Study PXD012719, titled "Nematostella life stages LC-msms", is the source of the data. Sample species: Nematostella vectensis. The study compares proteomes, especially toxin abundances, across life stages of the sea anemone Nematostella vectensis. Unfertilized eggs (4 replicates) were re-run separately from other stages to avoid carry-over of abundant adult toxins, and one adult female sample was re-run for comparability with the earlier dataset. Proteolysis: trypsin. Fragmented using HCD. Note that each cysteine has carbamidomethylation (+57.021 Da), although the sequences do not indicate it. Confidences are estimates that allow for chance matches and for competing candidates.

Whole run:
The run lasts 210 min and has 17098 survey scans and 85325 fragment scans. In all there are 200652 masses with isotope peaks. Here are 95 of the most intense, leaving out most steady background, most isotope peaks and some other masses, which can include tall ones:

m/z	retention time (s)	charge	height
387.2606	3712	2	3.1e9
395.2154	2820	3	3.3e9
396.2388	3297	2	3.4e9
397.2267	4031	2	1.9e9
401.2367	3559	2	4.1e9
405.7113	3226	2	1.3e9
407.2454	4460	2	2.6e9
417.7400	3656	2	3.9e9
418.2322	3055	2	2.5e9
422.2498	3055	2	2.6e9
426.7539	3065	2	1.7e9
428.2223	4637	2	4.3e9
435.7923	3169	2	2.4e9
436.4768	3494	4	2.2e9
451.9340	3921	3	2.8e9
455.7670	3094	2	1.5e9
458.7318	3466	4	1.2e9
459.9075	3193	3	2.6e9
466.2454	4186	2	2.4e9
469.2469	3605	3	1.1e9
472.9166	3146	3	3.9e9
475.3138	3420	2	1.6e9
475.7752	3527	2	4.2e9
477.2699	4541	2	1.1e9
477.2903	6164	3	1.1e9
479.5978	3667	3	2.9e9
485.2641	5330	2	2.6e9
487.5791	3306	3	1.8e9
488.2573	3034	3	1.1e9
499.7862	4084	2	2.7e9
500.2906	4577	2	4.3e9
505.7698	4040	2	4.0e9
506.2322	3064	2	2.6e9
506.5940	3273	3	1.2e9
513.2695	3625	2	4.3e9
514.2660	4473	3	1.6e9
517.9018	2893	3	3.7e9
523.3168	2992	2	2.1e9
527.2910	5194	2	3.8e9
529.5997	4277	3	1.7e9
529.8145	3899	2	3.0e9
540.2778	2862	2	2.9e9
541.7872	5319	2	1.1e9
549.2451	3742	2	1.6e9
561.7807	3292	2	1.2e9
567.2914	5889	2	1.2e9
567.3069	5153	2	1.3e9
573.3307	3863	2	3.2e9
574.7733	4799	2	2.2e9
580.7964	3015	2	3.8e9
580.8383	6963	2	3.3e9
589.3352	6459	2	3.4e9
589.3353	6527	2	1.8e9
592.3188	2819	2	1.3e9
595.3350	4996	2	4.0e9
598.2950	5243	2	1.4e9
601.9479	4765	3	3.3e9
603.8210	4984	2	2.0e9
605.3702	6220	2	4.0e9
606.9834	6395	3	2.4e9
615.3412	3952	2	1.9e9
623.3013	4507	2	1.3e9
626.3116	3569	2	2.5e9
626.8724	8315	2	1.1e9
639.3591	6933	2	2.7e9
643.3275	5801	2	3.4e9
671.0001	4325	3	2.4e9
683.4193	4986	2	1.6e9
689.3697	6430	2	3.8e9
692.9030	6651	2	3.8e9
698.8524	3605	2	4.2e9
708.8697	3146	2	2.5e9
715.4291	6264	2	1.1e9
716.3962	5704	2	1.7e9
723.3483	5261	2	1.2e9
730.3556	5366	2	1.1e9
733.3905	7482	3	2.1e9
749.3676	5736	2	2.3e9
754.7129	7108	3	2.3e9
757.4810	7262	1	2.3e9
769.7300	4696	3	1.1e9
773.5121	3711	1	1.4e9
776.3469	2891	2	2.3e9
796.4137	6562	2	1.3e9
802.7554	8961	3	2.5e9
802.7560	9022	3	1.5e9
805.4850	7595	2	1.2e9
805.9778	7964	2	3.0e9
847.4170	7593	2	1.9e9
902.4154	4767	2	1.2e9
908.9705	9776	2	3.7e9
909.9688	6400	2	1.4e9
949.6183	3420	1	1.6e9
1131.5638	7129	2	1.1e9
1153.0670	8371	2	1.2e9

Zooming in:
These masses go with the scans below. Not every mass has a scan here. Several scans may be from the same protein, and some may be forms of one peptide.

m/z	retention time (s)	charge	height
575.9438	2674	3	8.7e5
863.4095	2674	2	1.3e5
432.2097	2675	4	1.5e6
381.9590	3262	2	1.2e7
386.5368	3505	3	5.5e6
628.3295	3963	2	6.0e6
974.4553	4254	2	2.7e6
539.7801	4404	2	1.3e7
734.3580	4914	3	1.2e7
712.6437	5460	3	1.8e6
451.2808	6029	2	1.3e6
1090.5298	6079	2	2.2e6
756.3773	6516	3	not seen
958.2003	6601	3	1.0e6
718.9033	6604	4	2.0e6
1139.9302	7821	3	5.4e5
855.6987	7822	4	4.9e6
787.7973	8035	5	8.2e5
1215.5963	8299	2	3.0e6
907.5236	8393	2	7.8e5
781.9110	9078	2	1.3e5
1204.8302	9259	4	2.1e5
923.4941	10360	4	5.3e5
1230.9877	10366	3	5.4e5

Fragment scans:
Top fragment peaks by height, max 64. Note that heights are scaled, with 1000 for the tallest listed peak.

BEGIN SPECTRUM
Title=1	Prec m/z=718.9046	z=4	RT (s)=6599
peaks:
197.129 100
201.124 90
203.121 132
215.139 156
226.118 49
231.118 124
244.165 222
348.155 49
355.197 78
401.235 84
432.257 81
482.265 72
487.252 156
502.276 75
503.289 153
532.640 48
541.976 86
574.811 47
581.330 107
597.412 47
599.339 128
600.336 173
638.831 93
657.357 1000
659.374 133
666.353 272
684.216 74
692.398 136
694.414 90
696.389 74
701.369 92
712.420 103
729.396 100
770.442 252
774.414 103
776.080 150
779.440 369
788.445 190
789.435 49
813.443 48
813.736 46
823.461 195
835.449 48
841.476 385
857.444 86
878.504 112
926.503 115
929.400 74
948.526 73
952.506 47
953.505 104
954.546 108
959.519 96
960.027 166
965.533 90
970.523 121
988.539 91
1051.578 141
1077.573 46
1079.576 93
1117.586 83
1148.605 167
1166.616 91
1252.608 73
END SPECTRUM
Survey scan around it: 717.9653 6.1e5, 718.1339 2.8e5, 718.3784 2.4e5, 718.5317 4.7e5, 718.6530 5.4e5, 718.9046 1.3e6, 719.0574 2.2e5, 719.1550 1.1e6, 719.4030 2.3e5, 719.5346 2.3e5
Interpreted peaks:
197.129,internal-PV
215.139,a(2)
226.118,internal-QP
244.165,y(2)
348.155,internal-FEA
355.197,y(3)-NH3
482.265,b(4)-H2O
487.252,y(4)
581.330,b(5)-H2O
599.339,b(5)
600.336,y(5)
657.357,y(6)
694.414,b(6)-H2O
712.420,b(6)
770.442,y(7)
823.461,b(7)-H2O
841.476,b(7)
952.506,y(9)-H2O
953.505,y(9)-H2O+i
954.546,b(8)
959.519,y(17)^2
960.027,y(17)^2+i
970.523,y(9)
1051.578,b(18)^2
1117.586,y(10)
Call: EIKEVIELPVKHPELFEALGIDQPK with an M+1 precursor
Confidence: probable
Lower-ranked matches: none close

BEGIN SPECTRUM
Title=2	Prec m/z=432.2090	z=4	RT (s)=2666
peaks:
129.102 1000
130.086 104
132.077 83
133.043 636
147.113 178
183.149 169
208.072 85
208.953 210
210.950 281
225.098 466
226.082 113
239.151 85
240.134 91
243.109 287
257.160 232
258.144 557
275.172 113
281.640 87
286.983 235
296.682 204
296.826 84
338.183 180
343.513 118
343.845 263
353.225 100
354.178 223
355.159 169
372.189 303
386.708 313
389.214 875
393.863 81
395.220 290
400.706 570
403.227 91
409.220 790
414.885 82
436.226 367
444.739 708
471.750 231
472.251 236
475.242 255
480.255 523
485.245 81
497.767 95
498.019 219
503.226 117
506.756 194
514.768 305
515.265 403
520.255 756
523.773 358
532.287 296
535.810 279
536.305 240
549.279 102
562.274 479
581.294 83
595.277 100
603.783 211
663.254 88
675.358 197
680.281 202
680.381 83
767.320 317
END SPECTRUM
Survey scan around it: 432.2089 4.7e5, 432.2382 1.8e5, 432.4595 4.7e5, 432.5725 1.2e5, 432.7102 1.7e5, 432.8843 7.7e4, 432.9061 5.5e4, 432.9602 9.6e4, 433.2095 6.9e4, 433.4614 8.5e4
Interpreted peaks:
129.102,y(1)-H2O
130.086,y(1)-NH3
133.043,immonium C(cam)
147.113,y(1)
243.109,internal-NQ
257.160,y(2)-H2O
258.144,y(2)-NH3
275.172,y(2)
296.826,b(8)^3
338.183,internal-THV
372.189,y(3)-NH3
389.214,y(3)
400.706,b(7)-NH3^2
409.220,b(7)^2
436.226,b(8)-NH3^2
444.739,b(8)^2
471.750,b(9)-NH3^2
472.251,b(9)-NH3^2+i
475.242,internal-THVH
480.255,b(9)^2
503.226,y(4)-NH3
514.768,b(10)-H2O^2
515.265,b(10)-NH3^2
520.255,y(4)
523.773,b(10)^2
595.277,b(11)-NH3^2
603.783,b(11)^2
663.254,y(5)-NH3
680.281,y(5)
680.381,b(6)
767.320,y(6)
Call: KVDTHVHAASCMNQK
Confidence: secure
Lower-ranked matches: none close

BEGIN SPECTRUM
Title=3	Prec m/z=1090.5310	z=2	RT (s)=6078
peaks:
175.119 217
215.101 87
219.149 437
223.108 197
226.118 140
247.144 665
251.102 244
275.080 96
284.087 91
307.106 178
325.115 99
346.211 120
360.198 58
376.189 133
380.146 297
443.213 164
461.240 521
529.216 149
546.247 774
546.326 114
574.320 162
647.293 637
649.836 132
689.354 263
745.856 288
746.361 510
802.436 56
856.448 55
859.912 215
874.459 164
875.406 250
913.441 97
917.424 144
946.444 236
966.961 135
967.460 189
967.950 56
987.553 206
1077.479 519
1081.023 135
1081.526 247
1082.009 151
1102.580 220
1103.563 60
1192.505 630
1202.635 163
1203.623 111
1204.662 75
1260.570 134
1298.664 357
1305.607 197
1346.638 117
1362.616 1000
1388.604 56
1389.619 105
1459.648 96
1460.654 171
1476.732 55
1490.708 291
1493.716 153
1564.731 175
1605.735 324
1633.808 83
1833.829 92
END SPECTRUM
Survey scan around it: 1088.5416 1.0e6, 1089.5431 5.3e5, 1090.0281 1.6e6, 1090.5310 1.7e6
Interpreted peaks:
175.119,y(1)
215.101,internal-VD
219.149,a(2)
247.144,b(2)
275.080,internal-NC
346.211,b(3)
443.213,internal-VDID
461.240,b(4)
529.216,y(4)-NH3
546.247,y(4)
546.326,a(5)
574.320,b(5)
647.293,y(5)
689.354,b(6)
745.856,y(13)^2
746.361,y(6)
856.448,b(8)-H2O
859.912,y(15)^2
874.459,b(8)
875.406,y(7)
917.424,y(16)^2
946.444,y(8)
966.961,y(17)^2
967.460,y(17)^2+i
987.553,b(9)
1077.479,y(9)
1081.023,parent-H2O^2
1081.526,parent-NH3^2
1102.580,b(10)
1192.505,y(10)
1305.607,y(11)
1362.616,y(12)
1490.708,y(13)
1605.735,y(14)
1633.808,b(15)
1833.829,y(16)
Call: FVVDIDKGIDMAEVTPNCR with an M+1 precursor
Confidence: secure
Lower-ranked matches: none close

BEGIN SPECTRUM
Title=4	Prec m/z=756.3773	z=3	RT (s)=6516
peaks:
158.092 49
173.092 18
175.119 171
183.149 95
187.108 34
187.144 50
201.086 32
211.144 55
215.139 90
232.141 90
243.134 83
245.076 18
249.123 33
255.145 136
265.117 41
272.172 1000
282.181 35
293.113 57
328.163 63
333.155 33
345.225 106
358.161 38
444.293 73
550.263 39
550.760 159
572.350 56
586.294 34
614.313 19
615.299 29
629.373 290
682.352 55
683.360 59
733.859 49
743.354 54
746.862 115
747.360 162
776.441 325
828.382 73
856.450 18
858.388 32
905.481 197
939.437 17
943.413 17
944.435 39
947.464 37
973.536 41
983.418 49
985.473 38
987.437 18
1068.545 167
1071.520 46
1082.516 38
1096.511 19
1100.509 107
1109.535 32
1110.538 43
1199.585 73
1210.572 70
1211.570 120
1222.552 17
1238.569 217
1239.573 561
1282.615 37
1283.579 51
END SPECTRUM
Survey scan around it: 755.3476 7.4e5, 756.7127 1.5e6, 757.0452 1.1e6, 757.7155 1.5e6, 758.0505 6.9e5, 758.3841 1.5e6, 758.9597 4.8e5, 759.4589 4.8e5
Interpreted peaks:
158.092,y(1)-NH3
175.119,y(1)
215.139,a(2)
232.141,y(2)
243.134,b(2)
333.155,internal-FGQ
345.225,y(3)
358.161,b(3)
444.293,y(4)
550.760,b(9)^2
572.350,y(5)
615.299,b(5)
629.373,y(6)
743.354,b(6)
776.441,y(7)
905.481,y(8)
1068.545,y(9)
1100.509,b(9)
1199.585,b(10)
Call: IEDEKQIEDVYEFGQVLGR
Confidence: secure
Lower-ranked matches: none close

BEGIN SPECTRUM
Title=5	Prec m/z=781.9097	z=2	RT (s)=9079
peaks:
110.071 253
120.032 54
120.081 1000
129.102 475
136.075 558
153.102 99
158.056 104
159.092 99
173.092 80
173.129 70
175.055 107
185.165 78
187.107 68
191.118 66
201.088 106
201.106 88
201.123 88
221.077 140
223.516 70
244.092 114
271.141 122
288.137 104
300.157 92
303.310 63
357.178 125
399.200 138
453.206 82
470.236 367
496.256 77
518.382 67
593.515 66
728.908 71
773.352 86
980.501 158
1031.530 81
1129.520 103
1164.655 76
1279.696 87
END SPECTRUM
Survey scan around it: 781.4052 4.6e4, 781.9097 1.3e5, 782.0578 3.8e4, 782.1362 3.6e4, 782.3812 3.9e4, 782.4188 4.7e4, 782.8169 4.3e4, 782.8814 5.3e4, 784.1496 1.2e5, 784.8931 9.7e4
Interpreted peaks:
129.102,y(1)-H2O
136.075,immonium Y
158.056,b(1)
187.107,y(2)-NH3
271.141,b(2)
399.200,b(3)
453.206,b(4)-NH3
470.236,b(4)
980.501,y(9)
Call: (carb)-NLQAIIDTAVNYGK
Confidence: uncertain
Lower-ranked matches: none close

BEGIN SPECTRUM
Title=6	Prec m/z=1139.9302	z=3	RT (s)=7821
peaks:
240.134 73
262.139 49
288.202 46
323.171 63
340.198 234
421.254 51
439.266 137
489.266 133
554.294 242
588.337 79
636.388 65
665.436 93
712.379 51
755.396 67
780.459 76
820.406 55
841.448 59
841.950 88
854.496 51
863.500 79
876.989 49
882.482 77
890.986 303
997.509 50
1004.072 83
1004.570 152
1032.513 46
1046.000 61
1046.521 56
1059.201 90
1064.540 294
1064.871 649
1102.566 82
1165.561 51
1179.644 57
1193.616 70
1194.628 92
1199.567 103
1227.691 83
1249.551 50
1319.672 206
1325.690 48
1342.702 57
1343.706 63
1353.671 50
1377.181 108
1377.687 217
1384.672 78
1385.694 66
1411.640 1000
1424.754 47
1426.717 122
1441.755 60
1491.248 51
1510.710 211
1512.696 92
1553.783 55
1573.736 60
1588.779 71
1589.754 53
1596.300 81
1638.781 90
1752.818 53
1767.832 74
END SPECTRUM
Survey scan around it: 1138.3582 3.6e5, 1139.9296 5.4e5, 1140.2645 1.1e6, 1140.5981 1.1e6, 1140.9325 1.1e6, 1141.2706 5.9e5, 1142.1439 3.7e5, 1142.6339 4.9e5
Interpreted peaks:
262.139,y(2)
340.198,internal-PNK
439.266,b(8)^2
489.266,y(5)
554.294,internal-PNKVD
588.337,y(6)
636.388,b(12)-H2O^2
665.436,b(6)
780.459,b(7)
1004.072,b(18)^2
1004.570,b(18)^2+i
1064.540,y(29)^3
1064.871,y(29)^3+i
1199.567,y(11)
1319.672,y(24)^2
1377.181,y(25)^2
1377.687,y(25)^2+i
1411.640,y(13)
1426.717,y(26)^2
1510.710,y(14)
1596.300,y(29)^2
1638.781,y(15)
1767.832,y(16)
Call: ILPNKVDPLVSLMMVEKVPDSTYEMVGGLDK
Confidence: probable
Lower-ranked matches: none close

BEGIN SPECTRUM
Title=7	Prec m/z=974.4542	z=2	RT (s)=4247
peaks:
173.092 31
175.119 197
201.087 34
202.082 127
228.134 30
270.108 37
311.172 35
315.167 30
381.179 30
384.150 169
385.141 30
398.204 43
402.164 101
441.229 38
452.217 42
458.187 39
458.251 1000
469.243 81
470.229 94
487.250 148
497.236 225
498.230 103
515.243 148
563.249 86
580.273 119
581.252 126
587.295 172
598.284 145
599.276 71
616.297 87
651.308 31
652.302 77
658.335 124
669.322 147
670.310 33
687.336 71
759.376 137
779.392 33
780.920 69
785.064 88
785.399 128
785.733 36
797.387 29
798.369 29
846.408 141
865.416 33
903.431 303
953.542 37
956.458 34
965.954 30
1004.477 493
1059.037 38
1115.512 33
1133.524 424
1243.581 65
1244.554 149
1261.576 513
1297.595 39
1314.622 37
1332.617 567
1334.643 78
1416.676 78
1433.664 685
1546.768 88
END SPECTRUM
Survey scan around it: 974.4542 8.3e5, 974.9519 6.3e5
Interpreted peaks:
173.092,a(2)
175.119,y(1)
201.087,b(2)
202.082,internal-SN
228.134,internal-NL
270.108,b(3)-H2O
315.167,internal-SNL
384.150,b(4)-H2O
385.141,b(4)-NH3
402.164,b(4)
441.229,y(3)-NH3
458.251,y(3)
487.250,a(5)
497.236,b(5)-H2O
515.243,b(5)
587.295,y(4)
598.284,b(6)-H2O
616.297,b(6)
658.335,y(5)
669.322,b(7)-H2O
670.310,b(7)-NH3
687.336,b(7)
759.376,y(6)
797.387,b(8)-H2O
798.369,b(8)-NH3
846.408,y(7)
865.416,y(16)-H2O^2
903.431,y(8)
965.954,parent-NH3^2
1004.477,y(9)
1115.512,y(10)-H2O
1133.524,y(10)
1243.581,y(11)-H2O
1244.554,y(11)-NH3
1261.576,y(11)
1314.622,y(12)-H2O
1332.617,y(12)
1433.664,y(13)
1546.768,y(14)
Call: EASNLTAQETGSTAEPWR
Confidence: secure
Lower-ranked matches: none close

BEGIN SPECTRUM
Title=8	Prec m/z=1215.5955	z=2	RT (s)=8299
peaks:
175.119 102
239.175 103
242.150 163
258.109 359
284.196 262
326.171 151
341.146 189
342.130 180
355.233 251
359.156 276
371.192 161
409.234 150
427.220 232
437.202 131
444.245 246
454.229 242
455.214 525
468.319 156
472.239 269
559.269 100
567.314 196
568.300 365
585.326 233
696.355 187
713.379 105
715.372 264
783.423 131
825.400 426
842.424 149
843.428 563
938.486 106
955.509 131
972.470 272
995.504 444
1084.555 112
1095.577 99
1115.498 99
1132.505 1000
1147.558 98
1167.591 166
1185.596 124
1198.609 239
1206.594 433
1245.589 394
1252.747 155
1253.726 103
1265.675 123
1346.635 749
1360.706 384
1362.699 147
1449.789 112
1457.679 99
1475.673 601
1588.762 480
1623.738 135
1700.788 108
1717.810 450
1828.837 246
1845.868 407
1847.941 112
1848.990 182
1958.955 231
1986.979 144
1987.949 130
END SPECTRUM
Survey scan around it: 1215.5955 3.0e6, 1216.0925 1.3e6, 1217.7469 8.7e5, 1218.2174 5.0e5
Interpreted peaks:
242.150,internal-LQ
258.109,b(2)
326.171,internal-DPI
341.146,b(3)-H2O
342.130,b(3)-NH3
355.233,internal-LLQ
359.156,b(3)
371.192,internal-LQE
427.220,y(4)-NH3
444.245,y(4)
454.229,b(4)-H2O
455.214,b(4)-NH3
472.239,b(4)
559.269,y(5)
567.314,b(5)-H2O
568.300,b(5)-NH3
585.326,b(5)
696.355,b(6)-NH3
713.379,b(6)
715.372,y(6)
825.400,b(7)-NH3
842.424,b(7)
843.428,y(8)
938.486,b(8)-NH3
955.509,b(8)
972.470,y(9)
1084.555,b(9)
1132.505,y(10)
1147.558,b(20)-NH3^2
1167.591,b(10)-H2O
1185.596,b(10)
1206.594,parent-H2O^2
1245.589,y(11)
1346.635,y(12)
1457.679,y(13)-H2O
1475.673,y(13)
1588.762,y(14)
1700.788,y(15)-NH3
1717.810,y(15)
1828.837,y(16)-NH3
1845.868,y(16)
1958.955,y(17)
Call: QETLLQELETICEGARDPINT
Confidence: secure
Lower-ranked matches: none close

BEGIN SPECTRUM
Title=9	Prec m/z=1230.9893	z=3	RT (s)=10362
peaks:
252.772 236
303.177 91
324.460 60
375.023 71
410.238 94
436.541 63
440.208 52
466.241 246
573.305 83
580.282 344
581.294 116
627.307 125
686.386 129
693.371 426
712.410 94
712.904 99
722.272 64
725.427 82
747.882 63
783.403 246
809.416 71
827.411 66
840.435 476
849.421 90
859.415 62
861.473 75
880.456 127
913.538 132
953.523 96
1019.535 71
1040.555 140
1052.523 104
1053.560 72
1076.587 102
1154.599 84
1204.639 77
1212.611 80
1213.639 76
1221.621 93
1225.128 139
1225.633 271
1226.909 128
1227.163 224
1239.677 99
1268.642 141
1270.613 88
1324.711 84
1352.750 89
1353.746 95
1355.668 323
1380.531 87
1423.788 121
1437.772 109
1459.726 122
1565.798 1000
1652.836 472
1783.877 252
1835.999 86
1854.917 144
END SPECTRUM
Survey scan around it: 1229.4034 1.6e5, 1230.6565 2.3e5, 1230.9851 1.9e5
Interpreted peaks:
303.177,y(2)
410.238,internal-PALQ
466.241,y(3)
573.305,internal-PALQY
580.282,y(4)
686.386,internal-PALQYL
693.371,y(5)
712.410,b(12)^2
783.403,y(13)^2
840.435,y(6)
861.473,b(15)^2
913.538,b(8)
953.523,y(7)
1040.555,y(8)
1053.560,b(19)-H2O^2
1154.599,y(9)
1225.633,y(22)^2
1239.677,b(10)
1268.642,y(10)
1352.750,b(11)
1353.746,b(11)+i
1355.668,y(11)
1423.788,b(12)
1565.798,y(13)
1652.836,y(14)
1783.877,y(15)
1854.917,y(16)
Call: KVPALQYLYYLAQIGIAMSPLSNNSLFLNYQR with an M+2 precursor
Confidence: probable
Lower-ranked matches: none close

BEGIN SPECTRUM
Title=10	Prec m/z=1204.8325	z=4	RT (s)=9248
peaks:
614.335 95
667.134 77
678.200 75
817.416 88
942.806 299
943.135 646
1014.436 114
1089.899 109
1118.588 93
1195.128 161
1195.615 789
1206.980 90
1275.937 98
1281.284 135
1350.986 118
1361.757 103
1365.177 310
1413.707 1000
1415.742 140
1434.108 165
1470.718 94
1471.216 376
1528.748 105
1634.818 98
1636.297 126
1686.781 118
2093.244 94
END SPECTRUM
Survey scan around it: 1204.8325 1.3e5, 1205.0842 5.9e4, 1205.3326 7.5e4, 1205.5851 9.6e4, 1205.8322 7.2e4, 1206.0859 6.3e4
Interpreted peaks:
942.806,y(22)^3
943.135,y(22)^3+i
1350.986,y(33)^3
1365.177,y(21)^2
1413.707,y(22)^2
1471.216,y(23)^2
1528.748,y(24)^2
Call: SLFTETSPLPANWTSQDN(deam)PPYAYYLYYMYSNMVVLNHLRR
Confidence: outside chance
Lower-ranked matches: SLFTETSPLPANWTSQDNPPYAYYLYYMYSNMVVLNHLRR with an M+1 precursor [outside chance]
Either deamidation, or the instrument picked a heavier isotope.

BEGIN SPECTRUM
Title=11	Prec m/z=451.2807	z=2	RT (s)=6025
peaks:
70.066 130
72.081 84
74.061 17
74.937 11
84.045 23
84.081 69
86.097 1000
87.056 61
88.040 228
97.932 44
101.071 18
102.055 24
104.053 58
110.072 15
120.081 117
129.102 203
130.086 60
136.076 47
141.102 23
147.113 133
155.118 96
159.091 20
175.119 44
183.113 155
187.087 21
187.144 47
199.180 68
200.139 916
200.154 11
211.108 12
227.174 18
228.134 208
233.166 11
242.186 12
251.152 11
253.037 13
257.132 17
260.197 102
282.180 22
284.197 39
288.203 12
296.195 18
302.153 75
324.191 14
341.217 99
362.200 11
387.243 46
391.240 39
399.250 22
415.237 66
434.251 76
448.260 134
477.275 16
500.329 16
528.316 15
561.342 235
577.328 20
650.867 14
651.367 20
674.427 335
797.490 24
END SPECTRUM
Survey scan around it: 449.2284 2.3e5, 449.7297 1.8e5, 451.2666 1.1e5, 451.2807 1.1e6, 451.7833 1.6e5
Interpreted peaks:
84.081,immonium K-NH3
86.097,immonium L/I
87.056,a(1)
104.053,immonium M
129.102,y(1)-H2O
130.086,y(1)-NH3
147.113,y(1)
199.180,internal-LL-CO
200.139,a(2)
211.108,b(2)-NH3
227.174,internal-LL
228.134,b(2)
242.186,y(2)-H2O
260.197,y(2)
284.197,internal-LLG
302.153,internal-LGM
324.191,b(3)-NH3
341.217,b(3)
391.240,y(3)
415.237,internal-LLGM
448.260,y(4)
561.342,y(5)
674.427,y(6)
Call: NLLLGMLK
Confidence: secure
Lower-ranked matches: none close

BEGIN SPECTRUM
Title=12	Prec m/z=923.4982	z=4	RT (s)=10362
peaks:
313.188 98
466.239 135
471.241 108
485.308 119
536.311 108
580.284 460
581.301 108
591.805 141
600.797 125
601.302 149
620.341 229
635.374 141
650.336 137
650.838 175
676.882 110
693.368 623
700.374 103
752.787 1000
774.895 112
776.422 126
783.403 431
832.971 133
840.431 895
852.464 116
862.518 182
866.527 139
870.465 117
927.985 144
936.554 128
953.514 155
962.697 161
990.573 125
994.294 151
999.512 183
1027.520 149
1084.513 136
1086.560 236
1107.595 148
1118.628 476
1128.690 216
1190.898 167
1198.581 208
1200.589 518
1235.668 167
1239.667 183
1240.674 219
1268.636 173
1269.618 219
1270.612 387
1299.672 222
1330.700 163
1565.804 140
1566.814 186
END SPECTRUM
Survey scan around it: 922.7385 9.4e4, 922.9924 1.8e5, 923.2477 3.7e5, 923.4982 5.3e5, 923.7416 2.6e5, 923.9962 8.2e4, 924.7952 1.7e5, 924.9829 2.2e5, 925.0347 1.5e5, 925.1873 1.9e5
Interpreted peaks:
313.188,internal-ALQ
466.239,y(3)
580.284,y(4)
620.341,b(10)^2
676.882,b(11)^2
693.368,y(5)
774.895,y(13)-NH3^2
776.422,b(13)^2
783.403,y(13)^2
832.971,b(14)^2
840.431,y(6)
953.514,y(7)
1239.667,b(10)
1240.674,b(10)+i
1268.636,y(10)
1565.804,y(13)
1566.814,y(13)+i
Call: KVPALQYLYYLAQIGIAMSPLSNNSLFLNYQR with an M+2 precursor
Confidence: probable
Lower-ranked matches: none close

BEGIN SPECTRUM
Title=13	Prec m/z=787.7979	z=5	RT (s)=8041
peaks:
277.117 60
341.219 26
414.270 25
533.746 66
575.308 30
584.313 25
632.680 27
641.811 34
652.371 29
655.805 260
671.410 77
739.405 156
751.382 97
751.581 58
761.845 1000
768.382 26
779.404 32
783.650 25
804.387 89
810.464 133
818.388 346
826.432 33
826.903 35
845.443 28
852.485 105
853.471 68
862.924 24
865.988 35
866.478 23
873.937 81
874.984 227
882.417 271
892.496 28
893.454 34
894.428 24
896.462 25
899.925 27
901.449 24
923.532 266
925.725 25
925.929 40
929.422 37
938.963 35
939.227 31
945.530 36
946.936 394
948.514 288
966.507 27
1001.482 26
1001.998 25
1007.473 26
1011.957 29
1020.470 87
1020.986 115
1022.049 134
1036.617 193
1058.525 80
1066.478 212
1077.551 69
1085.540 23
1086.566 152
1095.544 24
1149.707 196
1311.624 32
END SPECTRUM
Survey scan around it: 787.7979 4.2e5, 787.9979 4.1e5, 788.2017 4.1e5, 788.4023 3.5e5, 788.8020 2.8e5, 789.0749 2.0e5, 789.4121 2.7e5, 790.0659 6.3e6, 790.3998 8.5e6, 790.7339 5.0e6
Interpreted peaks:
277.117,internal-EF
341.219,internal-NIL
414.270,y(4)
533.746,b(9)^2
632.680,y(17)^3
652.371,y(6)
655.805,b(11)^2
739.405,y(7)
761.845,b(13)^2
810.464,y(15)^2
818.388,b(14)^2
852.485,y(8)
866.478,y(16)-NH3^2
874.984,y(16)^2
882.417,b(15)^2
923.532,y(9)
929.422,b(8)
946.936,b(16)^2
948.514,y(17)^2
1011.957,b(17)-NH3^2
1020.470,b(17)^2
1022.049,y(18)^2
1036.617,y(10)
1066.478,b(9)
1077.551,y(19)-H2O^2
1086.566,y(19)^2
1149.707,y(11)
Call: NRPSNCTVHPFPDLQEFFEDQNILLALSTHGPIK
Confidence: secure
Lower-ranked matches: none close

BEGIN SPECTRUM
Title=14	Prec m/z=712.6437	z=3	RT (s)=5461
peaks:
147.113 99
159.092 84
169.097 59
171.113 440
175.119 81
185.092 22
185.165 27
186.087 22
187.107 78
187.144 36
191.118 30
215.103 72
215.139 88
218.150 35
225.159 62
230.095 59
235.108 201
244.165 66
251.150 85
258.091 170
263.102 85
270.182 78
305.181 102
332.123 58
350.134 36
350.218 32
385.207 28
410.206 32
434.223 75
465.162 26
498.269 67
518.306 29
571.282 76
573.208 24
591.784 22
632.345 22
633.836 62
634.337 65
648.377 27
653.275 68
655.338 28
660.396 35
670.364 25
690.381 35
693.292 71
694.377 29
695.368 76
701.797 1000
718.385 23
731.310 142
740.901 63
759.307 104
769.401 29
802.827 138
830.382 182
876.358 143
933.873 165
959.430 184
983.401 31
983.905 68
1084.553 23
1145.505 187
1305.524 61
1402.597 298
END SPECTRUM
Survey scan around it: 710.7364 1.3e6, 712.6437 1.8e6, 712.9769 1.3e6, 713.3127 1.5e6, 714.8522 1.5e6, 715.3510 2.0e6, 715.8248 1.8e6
Interpreted peaks:
147.113,y(1)
159.092,immonium W
171.113,b(2)
187.107,internal-VD-CO
215.103,internal-VD
218.150,y(2)
230.095,internal-PC-CO
235.108,internal-FS
258.091,internal-PC
263.102,internal-DF
270.182,b(3)
305.181,y(3)
332.123,internal-DFS-H2O
350.134,internal-DFS
385.207,b(4)
434.223,y(4)
465.162,internal-DFSD
571.282,y(5)
573.208,internal-PCWE
653.275,y(10)^2
693.292,y(11)-NH3^2
701.797,y(11)^2
731.310,y(6)
759.307,y(12)^2
802.827,y(13)^2
830.382,y(7)
876.358,y(14)^2
933.873,y(15)^2
959.430,y(8)
983.401,y(16)^2
983.905,y(16)^2+i
1145.505,y(9)
1305.524,y(10)
1402.597,y(11)
Call: GIVDFSDPCWEVCHESAK
Confidence: secure
Lower-ranked matches: none close

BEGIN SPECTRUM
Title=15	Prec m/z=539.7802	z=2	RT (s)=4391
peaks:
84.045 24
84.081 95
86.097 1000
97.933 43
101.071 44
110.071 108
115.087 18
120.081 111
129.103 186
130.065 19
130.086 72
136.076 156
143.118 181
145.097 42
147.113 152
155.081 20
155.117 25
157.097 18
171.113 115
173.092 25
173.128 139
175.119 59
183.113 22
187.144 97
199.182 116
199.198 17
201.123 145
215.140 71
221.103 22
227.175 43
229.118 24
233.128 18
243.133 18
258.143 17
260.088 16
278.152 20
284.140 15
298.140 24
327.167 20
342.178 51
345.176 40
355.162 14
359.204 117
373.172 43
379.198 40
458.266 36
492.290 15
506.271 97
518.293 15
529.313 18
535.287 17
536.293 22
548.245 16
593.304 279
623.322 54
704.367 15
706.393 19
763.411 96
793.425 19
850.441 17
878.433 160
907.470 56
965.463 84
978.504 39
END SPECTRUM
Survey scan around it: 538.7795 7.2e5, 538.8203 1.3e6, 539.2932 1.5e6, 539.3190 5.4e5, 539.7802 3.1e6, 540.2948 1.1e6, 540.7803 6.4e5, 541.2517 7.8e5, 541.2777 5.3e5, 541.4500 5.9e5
Interpreted peaks:
86.097,immonium L/I
120.081,immonium F
143.118,internal-GL-CO
171.113,internal-GL
173.128,a(2)
175.119,y(1)
183.113,b(2)-H2O
201.123,b(2)
258.143,internal-GLS
260.088,internal-SDG
298.140,b(3)-H2O
342.178,y(3)-NH3
345.176,a(4)
355.162,b(4)-H2O
359.204,y(3)
373.172,b(4)
506.271,y(4)
593.304,y(5)
706.393,y(6)
763.411,y(7)
878.433,y(8)
965.463,y(9)
Call: LSDGLSFPSR
Confidence: favoured
Lower-ranked matches: none close

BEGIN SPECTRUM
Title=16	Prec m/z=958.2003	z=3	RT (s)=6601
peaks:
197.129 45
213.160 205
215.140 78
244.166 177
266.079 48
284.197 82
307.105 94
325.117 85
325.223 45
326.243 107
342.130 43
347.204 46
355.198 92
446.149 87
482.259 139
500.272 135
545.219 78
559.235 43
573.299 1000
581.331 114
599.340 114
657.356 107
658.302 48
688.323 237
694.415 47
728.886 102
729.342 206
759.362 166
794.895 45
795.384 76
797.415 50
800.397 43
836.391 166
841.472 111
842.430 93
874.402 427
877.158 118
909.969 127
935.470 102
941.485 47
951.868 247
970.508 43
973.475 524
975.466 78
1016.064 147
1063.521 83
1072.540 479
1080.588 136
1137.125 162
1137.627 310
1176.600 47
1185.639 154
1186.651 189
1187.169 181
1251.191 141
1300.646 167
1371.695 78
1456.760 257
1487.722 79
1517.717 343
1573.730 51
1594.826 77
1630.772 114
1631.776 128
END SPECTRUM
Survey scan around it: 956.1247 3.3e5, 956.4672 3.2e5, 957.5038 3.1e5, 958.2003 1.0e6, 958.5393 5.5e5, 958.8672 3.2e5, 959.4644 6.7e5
Interpreted peaks:
215.140,a(2)
244.166,y(2)
284.197,internal-LGI
325.223,internal-PVK
355.198,y(3)-NH3
482.259,b(4)-H2O
500.272,b(4)
581.331,b(5)-H2O
599.340,b(5)
657.356,y(6)
694.415,b(6)-H2O
728.886,y(13)^2
797.415,y(14)^2
841.472,b(7)
877.158,y(23)^3
951.868,parent-H2O^3
970.508,y(9)
1016.064,b(17)^2
1080.588,y(19)^2
1137.125,y(20)^2
1137.627,y(20)^2+i
1186.651,y(21)^2
1251.191,y(22)^2
1456.760,y(13)
Call: EIKEVIELPVKHPELFEALGIDQPK with an M+1 precursor
Confidence: probable
Lower-ranked matches: none close

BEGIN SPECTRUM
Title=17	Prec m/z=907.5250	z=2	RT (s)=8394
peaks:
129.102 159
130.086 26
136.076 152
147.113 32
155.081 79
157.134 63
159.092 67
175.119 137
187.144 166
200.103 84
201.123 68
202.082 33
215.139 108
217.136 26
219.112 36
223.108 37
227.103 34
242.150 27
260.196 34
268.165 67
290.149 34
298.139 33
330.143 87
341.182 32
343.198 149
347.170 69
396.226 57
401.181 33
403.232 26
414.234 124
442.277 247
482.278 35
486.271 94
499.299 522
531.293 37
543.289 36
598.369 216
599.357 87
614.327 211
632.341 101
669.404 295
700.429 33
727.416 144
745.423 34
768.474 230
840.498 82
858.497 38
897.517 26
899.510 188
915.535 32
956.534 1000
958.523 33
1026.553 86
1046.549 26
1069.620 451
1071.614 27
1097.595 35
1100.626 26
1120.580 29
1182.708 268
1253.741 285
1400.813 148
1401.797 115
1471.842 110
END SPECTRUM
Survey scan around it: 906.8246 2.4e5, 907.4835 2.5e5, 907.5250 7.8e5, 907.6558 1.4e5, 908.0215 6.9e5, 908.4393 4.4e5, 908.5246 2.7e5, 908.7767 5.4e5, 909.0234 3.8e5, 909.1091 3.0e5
Interpreted peaks:
155.081,internal-GP
175.119,y(1)
187.144,a(2)
200.103,internal-QA
215.139,b(2)
219.112,internal-AF
242.150,internal-IQ
268.165,internal-PAV
290.149,internal-AFA
343.198,b(3)
347.170,internal-QAF
396.226,b(4)-H2O
403.232,internal-AFAL
414.234,b(4)
442.277,y(4)
499.299,y(5)
543.289,b(5)-H2O
598.369,y(6)
614.327,b(6)-H2O
632.341,b(6)
669.404,y(7)
727.416,b(7)-H2O
745.423,b(7)
768.474,y(8)
840.498,b(8)-H2O
897.517,b(9)-H2O
899.510,y(9)
915.535,b(9)
956.534,y(10)
1069.620,y(11)
1182.708,y(12)
1253.741,y(13)
1400.813,y(14)
1471.842,y(15)
Call: TIQAFALLGMVAVGPAVR
Confidence: secure
Lower-ranked matches: none close

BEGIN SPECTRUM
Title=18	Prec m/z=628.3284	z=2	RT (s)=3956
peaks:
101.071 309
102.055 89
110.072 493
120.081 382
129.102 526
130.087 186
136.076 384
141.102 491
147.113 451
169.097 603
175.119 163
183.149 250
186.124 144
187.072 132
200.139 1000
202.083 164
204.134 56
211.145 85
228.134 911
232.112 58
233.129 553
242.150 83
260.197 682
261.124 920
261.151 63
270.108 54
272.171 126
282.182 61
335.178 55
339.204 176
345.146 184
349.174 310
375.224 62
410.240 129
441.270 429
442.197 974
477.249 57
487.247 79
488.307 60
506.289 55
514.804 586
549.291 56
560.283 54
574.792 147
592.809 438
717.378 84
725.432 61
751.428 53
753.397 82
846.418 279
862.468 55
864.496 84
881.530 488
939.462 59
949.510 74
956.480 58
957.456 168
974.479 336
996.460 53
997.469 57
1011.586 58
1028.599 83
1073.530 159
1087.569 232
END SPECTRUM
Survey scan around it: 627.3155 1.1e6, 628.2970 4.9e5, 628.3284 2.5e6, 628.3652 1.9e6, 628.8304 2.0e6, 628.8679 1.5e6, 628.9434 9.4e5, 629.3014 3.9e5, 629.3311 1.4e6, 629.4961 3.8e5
Interpreted peaks:
101.071,immonium Q
102.055,immonium E
129.102,y(1)-H2O
130.087,y(1)-NH3
141.102,a(2)
147.113,y(1)
169.097,b(2)
260.197,y(2)
282.182,b(3)
339.204,internal-PLQ
375.224,y(3)
410.240,b(4)
488.307,y(4)
592.809,y(10)^2
717.378,y(6)
846.418,y(7)
957.456,y(8)-NH3
974.479,y(8)
996.460,b(9)
997.469,b(9)+i
1087.569,y(9)
Call: APLQENDIDLK
Confidence: secure
Lower-ranked matches: none close

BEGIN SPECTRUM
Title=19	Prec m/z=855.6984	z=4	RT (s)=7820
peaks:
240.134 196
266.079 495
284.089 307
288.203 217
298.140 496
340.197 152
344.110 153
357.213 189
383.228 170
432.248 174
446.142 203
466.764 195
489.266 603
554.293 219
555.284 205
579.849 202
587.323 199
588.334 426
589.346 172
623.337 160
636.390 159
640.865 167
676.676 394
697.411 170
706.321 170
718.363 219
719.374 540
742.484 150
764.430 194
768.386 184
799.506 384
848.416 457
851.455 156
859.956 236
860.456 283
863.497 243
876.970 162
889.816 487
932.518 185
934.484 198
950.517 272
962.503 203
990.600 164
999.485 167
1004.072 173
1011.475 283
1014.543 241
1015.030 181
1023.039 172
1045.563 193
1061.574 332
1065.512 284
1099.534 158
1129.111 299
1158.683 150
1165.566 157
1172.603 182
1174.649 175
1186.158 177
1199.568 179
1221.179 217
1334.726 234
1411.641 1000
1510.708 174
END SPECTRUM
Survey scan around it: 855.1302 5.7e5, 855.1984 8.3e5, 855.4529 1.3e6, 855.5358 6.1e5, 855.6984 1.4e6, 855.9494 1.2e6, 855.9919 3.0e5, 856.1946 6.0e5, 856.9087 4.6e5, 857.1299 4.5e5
Interpreted peaks:
340.197,internal-PNK
357.213,y(3)-H2O
432.248,y(4)
489.266,y(5)
554.293,internal-PNKVD
579.849,b(11)-H2O^2
588.334,y(6)
636.390,b(12)-H2O^2
706.321,y(13)^2
719.374,y(7)
848.416,y(8)
990.600,b(9)
999.485,y(18)^2
1004.072,b(18)^2
1011.475,y(9)
1158.683,b(11)-H2O
1199.568,y(11)
1411.641,y(13)
1510.708,y(14)
Call: ILPNKVDPLVSLMMVEKVPDSTYEMVGGLDK with an M+2 precursor
Confidence: probable
Lower-ranked matches: none close

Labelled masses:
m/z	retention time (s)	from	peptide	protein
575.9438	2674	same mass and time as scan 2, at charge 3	KVDTHVHAASCMNQK	AMP deaminase (A7SD62)
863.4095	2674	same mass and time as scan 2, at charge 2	KVDTHVHAASCMNQK	AMP deaminase (A7SD62)
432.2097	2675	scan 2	KVDTHVHAASCMNQK	AMP deaminase (A7SD62)
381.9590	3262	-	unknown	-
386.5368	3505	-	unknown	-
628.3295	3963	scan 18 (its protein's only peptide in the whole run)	APLQENDIDLK	Anoctamin (A7RKU7) (rests on one peptide)
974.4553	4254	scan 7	EASNLTAQETGSTAEPWR	F-actin-capping protein subunit alpha (A7S181)
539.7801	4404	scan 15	LSDGLSFPSR (uncertain)	-
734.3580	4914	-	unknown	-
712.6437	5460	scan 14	GIVDFSDPCWEVCHESAK	non-specific serine/threonine protein kinase (A7S6E0)
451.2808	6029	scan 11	NLLLGMLK	non-specific serine/threonine protein kinase (A7S6E0)
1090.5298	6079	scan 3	FVVDIDKGIDMAEVTPNCR with an M+1 precursor	26S proteasome regulatory subunit 8 (A7RGH4)
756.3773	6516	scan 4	IEDEKQIEDVYEFGQVLGR	non-specific serine/threonine protein kinase (A7S6E0)
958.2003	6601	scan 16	EIKEVIELPVKHPELFEALGIDQPK with an M+1 precursor	26S proteasome regulatory subunit 8 (A7RGH4)
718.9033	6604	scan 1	EIKEVIELPVKHPELFEALGIDQPK with an M+1 precursor	26S proteasome regulatory subunit 8 (A7RGH4)
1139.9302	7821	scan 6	ILPNKVDPLVSLMMVEKVPDSTYEMVGGLDK	26S proteasome regulatory subunit 8 (A7RGH4)
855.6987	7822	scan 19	ILPNKVDPLVSLMMVEKVPDSTYEMVGGLDK with an M+2 precursor	26S proteasome regulatory subunit 8 (A7RGH4)
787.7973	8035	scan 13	NRPSNCTVHPFPDLQEFFEDQNILLALSTHGPIK	AMP deaminase (A7SD62)
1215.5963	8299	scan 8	QETLLQELETICEGARDPINT	AMP deaminase (A7SD62)
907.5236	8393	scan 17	TIQAFALLGMVAVGPAVR	Uncharacterized protein (A7RQZ2)
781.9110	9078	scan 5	(carb)-NLQAIIDTAVNYGK (only a guess)	Uncharacterized protein (A7RQZ2), if the peptide is right
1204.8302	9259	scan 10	SLFTETSPLPANWTSQDN(deam)PPYAYYLYYMYSNMVVLNHLRR (only a guess)	AMP deaminase (A7SD62), if the peptide is right
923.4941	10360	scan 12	KVPALQYLYYLAQIGIAMSPLSNNSLFLNYQR with an M+2 precursor	AMP deaminase (A7SD62)
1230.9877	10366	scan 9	KVPALQYLYYLAQIGIAMSPLSNNSLFLNYQR with an M+2 precursor	AMP deaminase (A7SD62)

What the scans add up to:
- Scans 1, 3, 6, 16 and 19: 3 peptides of 26S proteasome regulatory subunit 8 (NEMVEDRAFT_v1g196829, A7RGH4). These scans cover residues 87-105, 118-148 and 152-176 of its 398 residues.
- Scans 2, 8, 9, 12 and 13: 4 peptides of AMP deaminase (NEMVEDRAFT_v1g188407, A7SD62). These scans cover residues 81-114, 156-170, 457-488 and 569-589 of its 589 residues. Scan 10 may belong here too.
- Scans 4, 11 and 14: 3 peptides of non-specific serine/threonine protein kinase (NEMVEDRAFT_v1g106290, A7S6E0). These scans cover residues 17-35 and 246-271 of its 294 residues.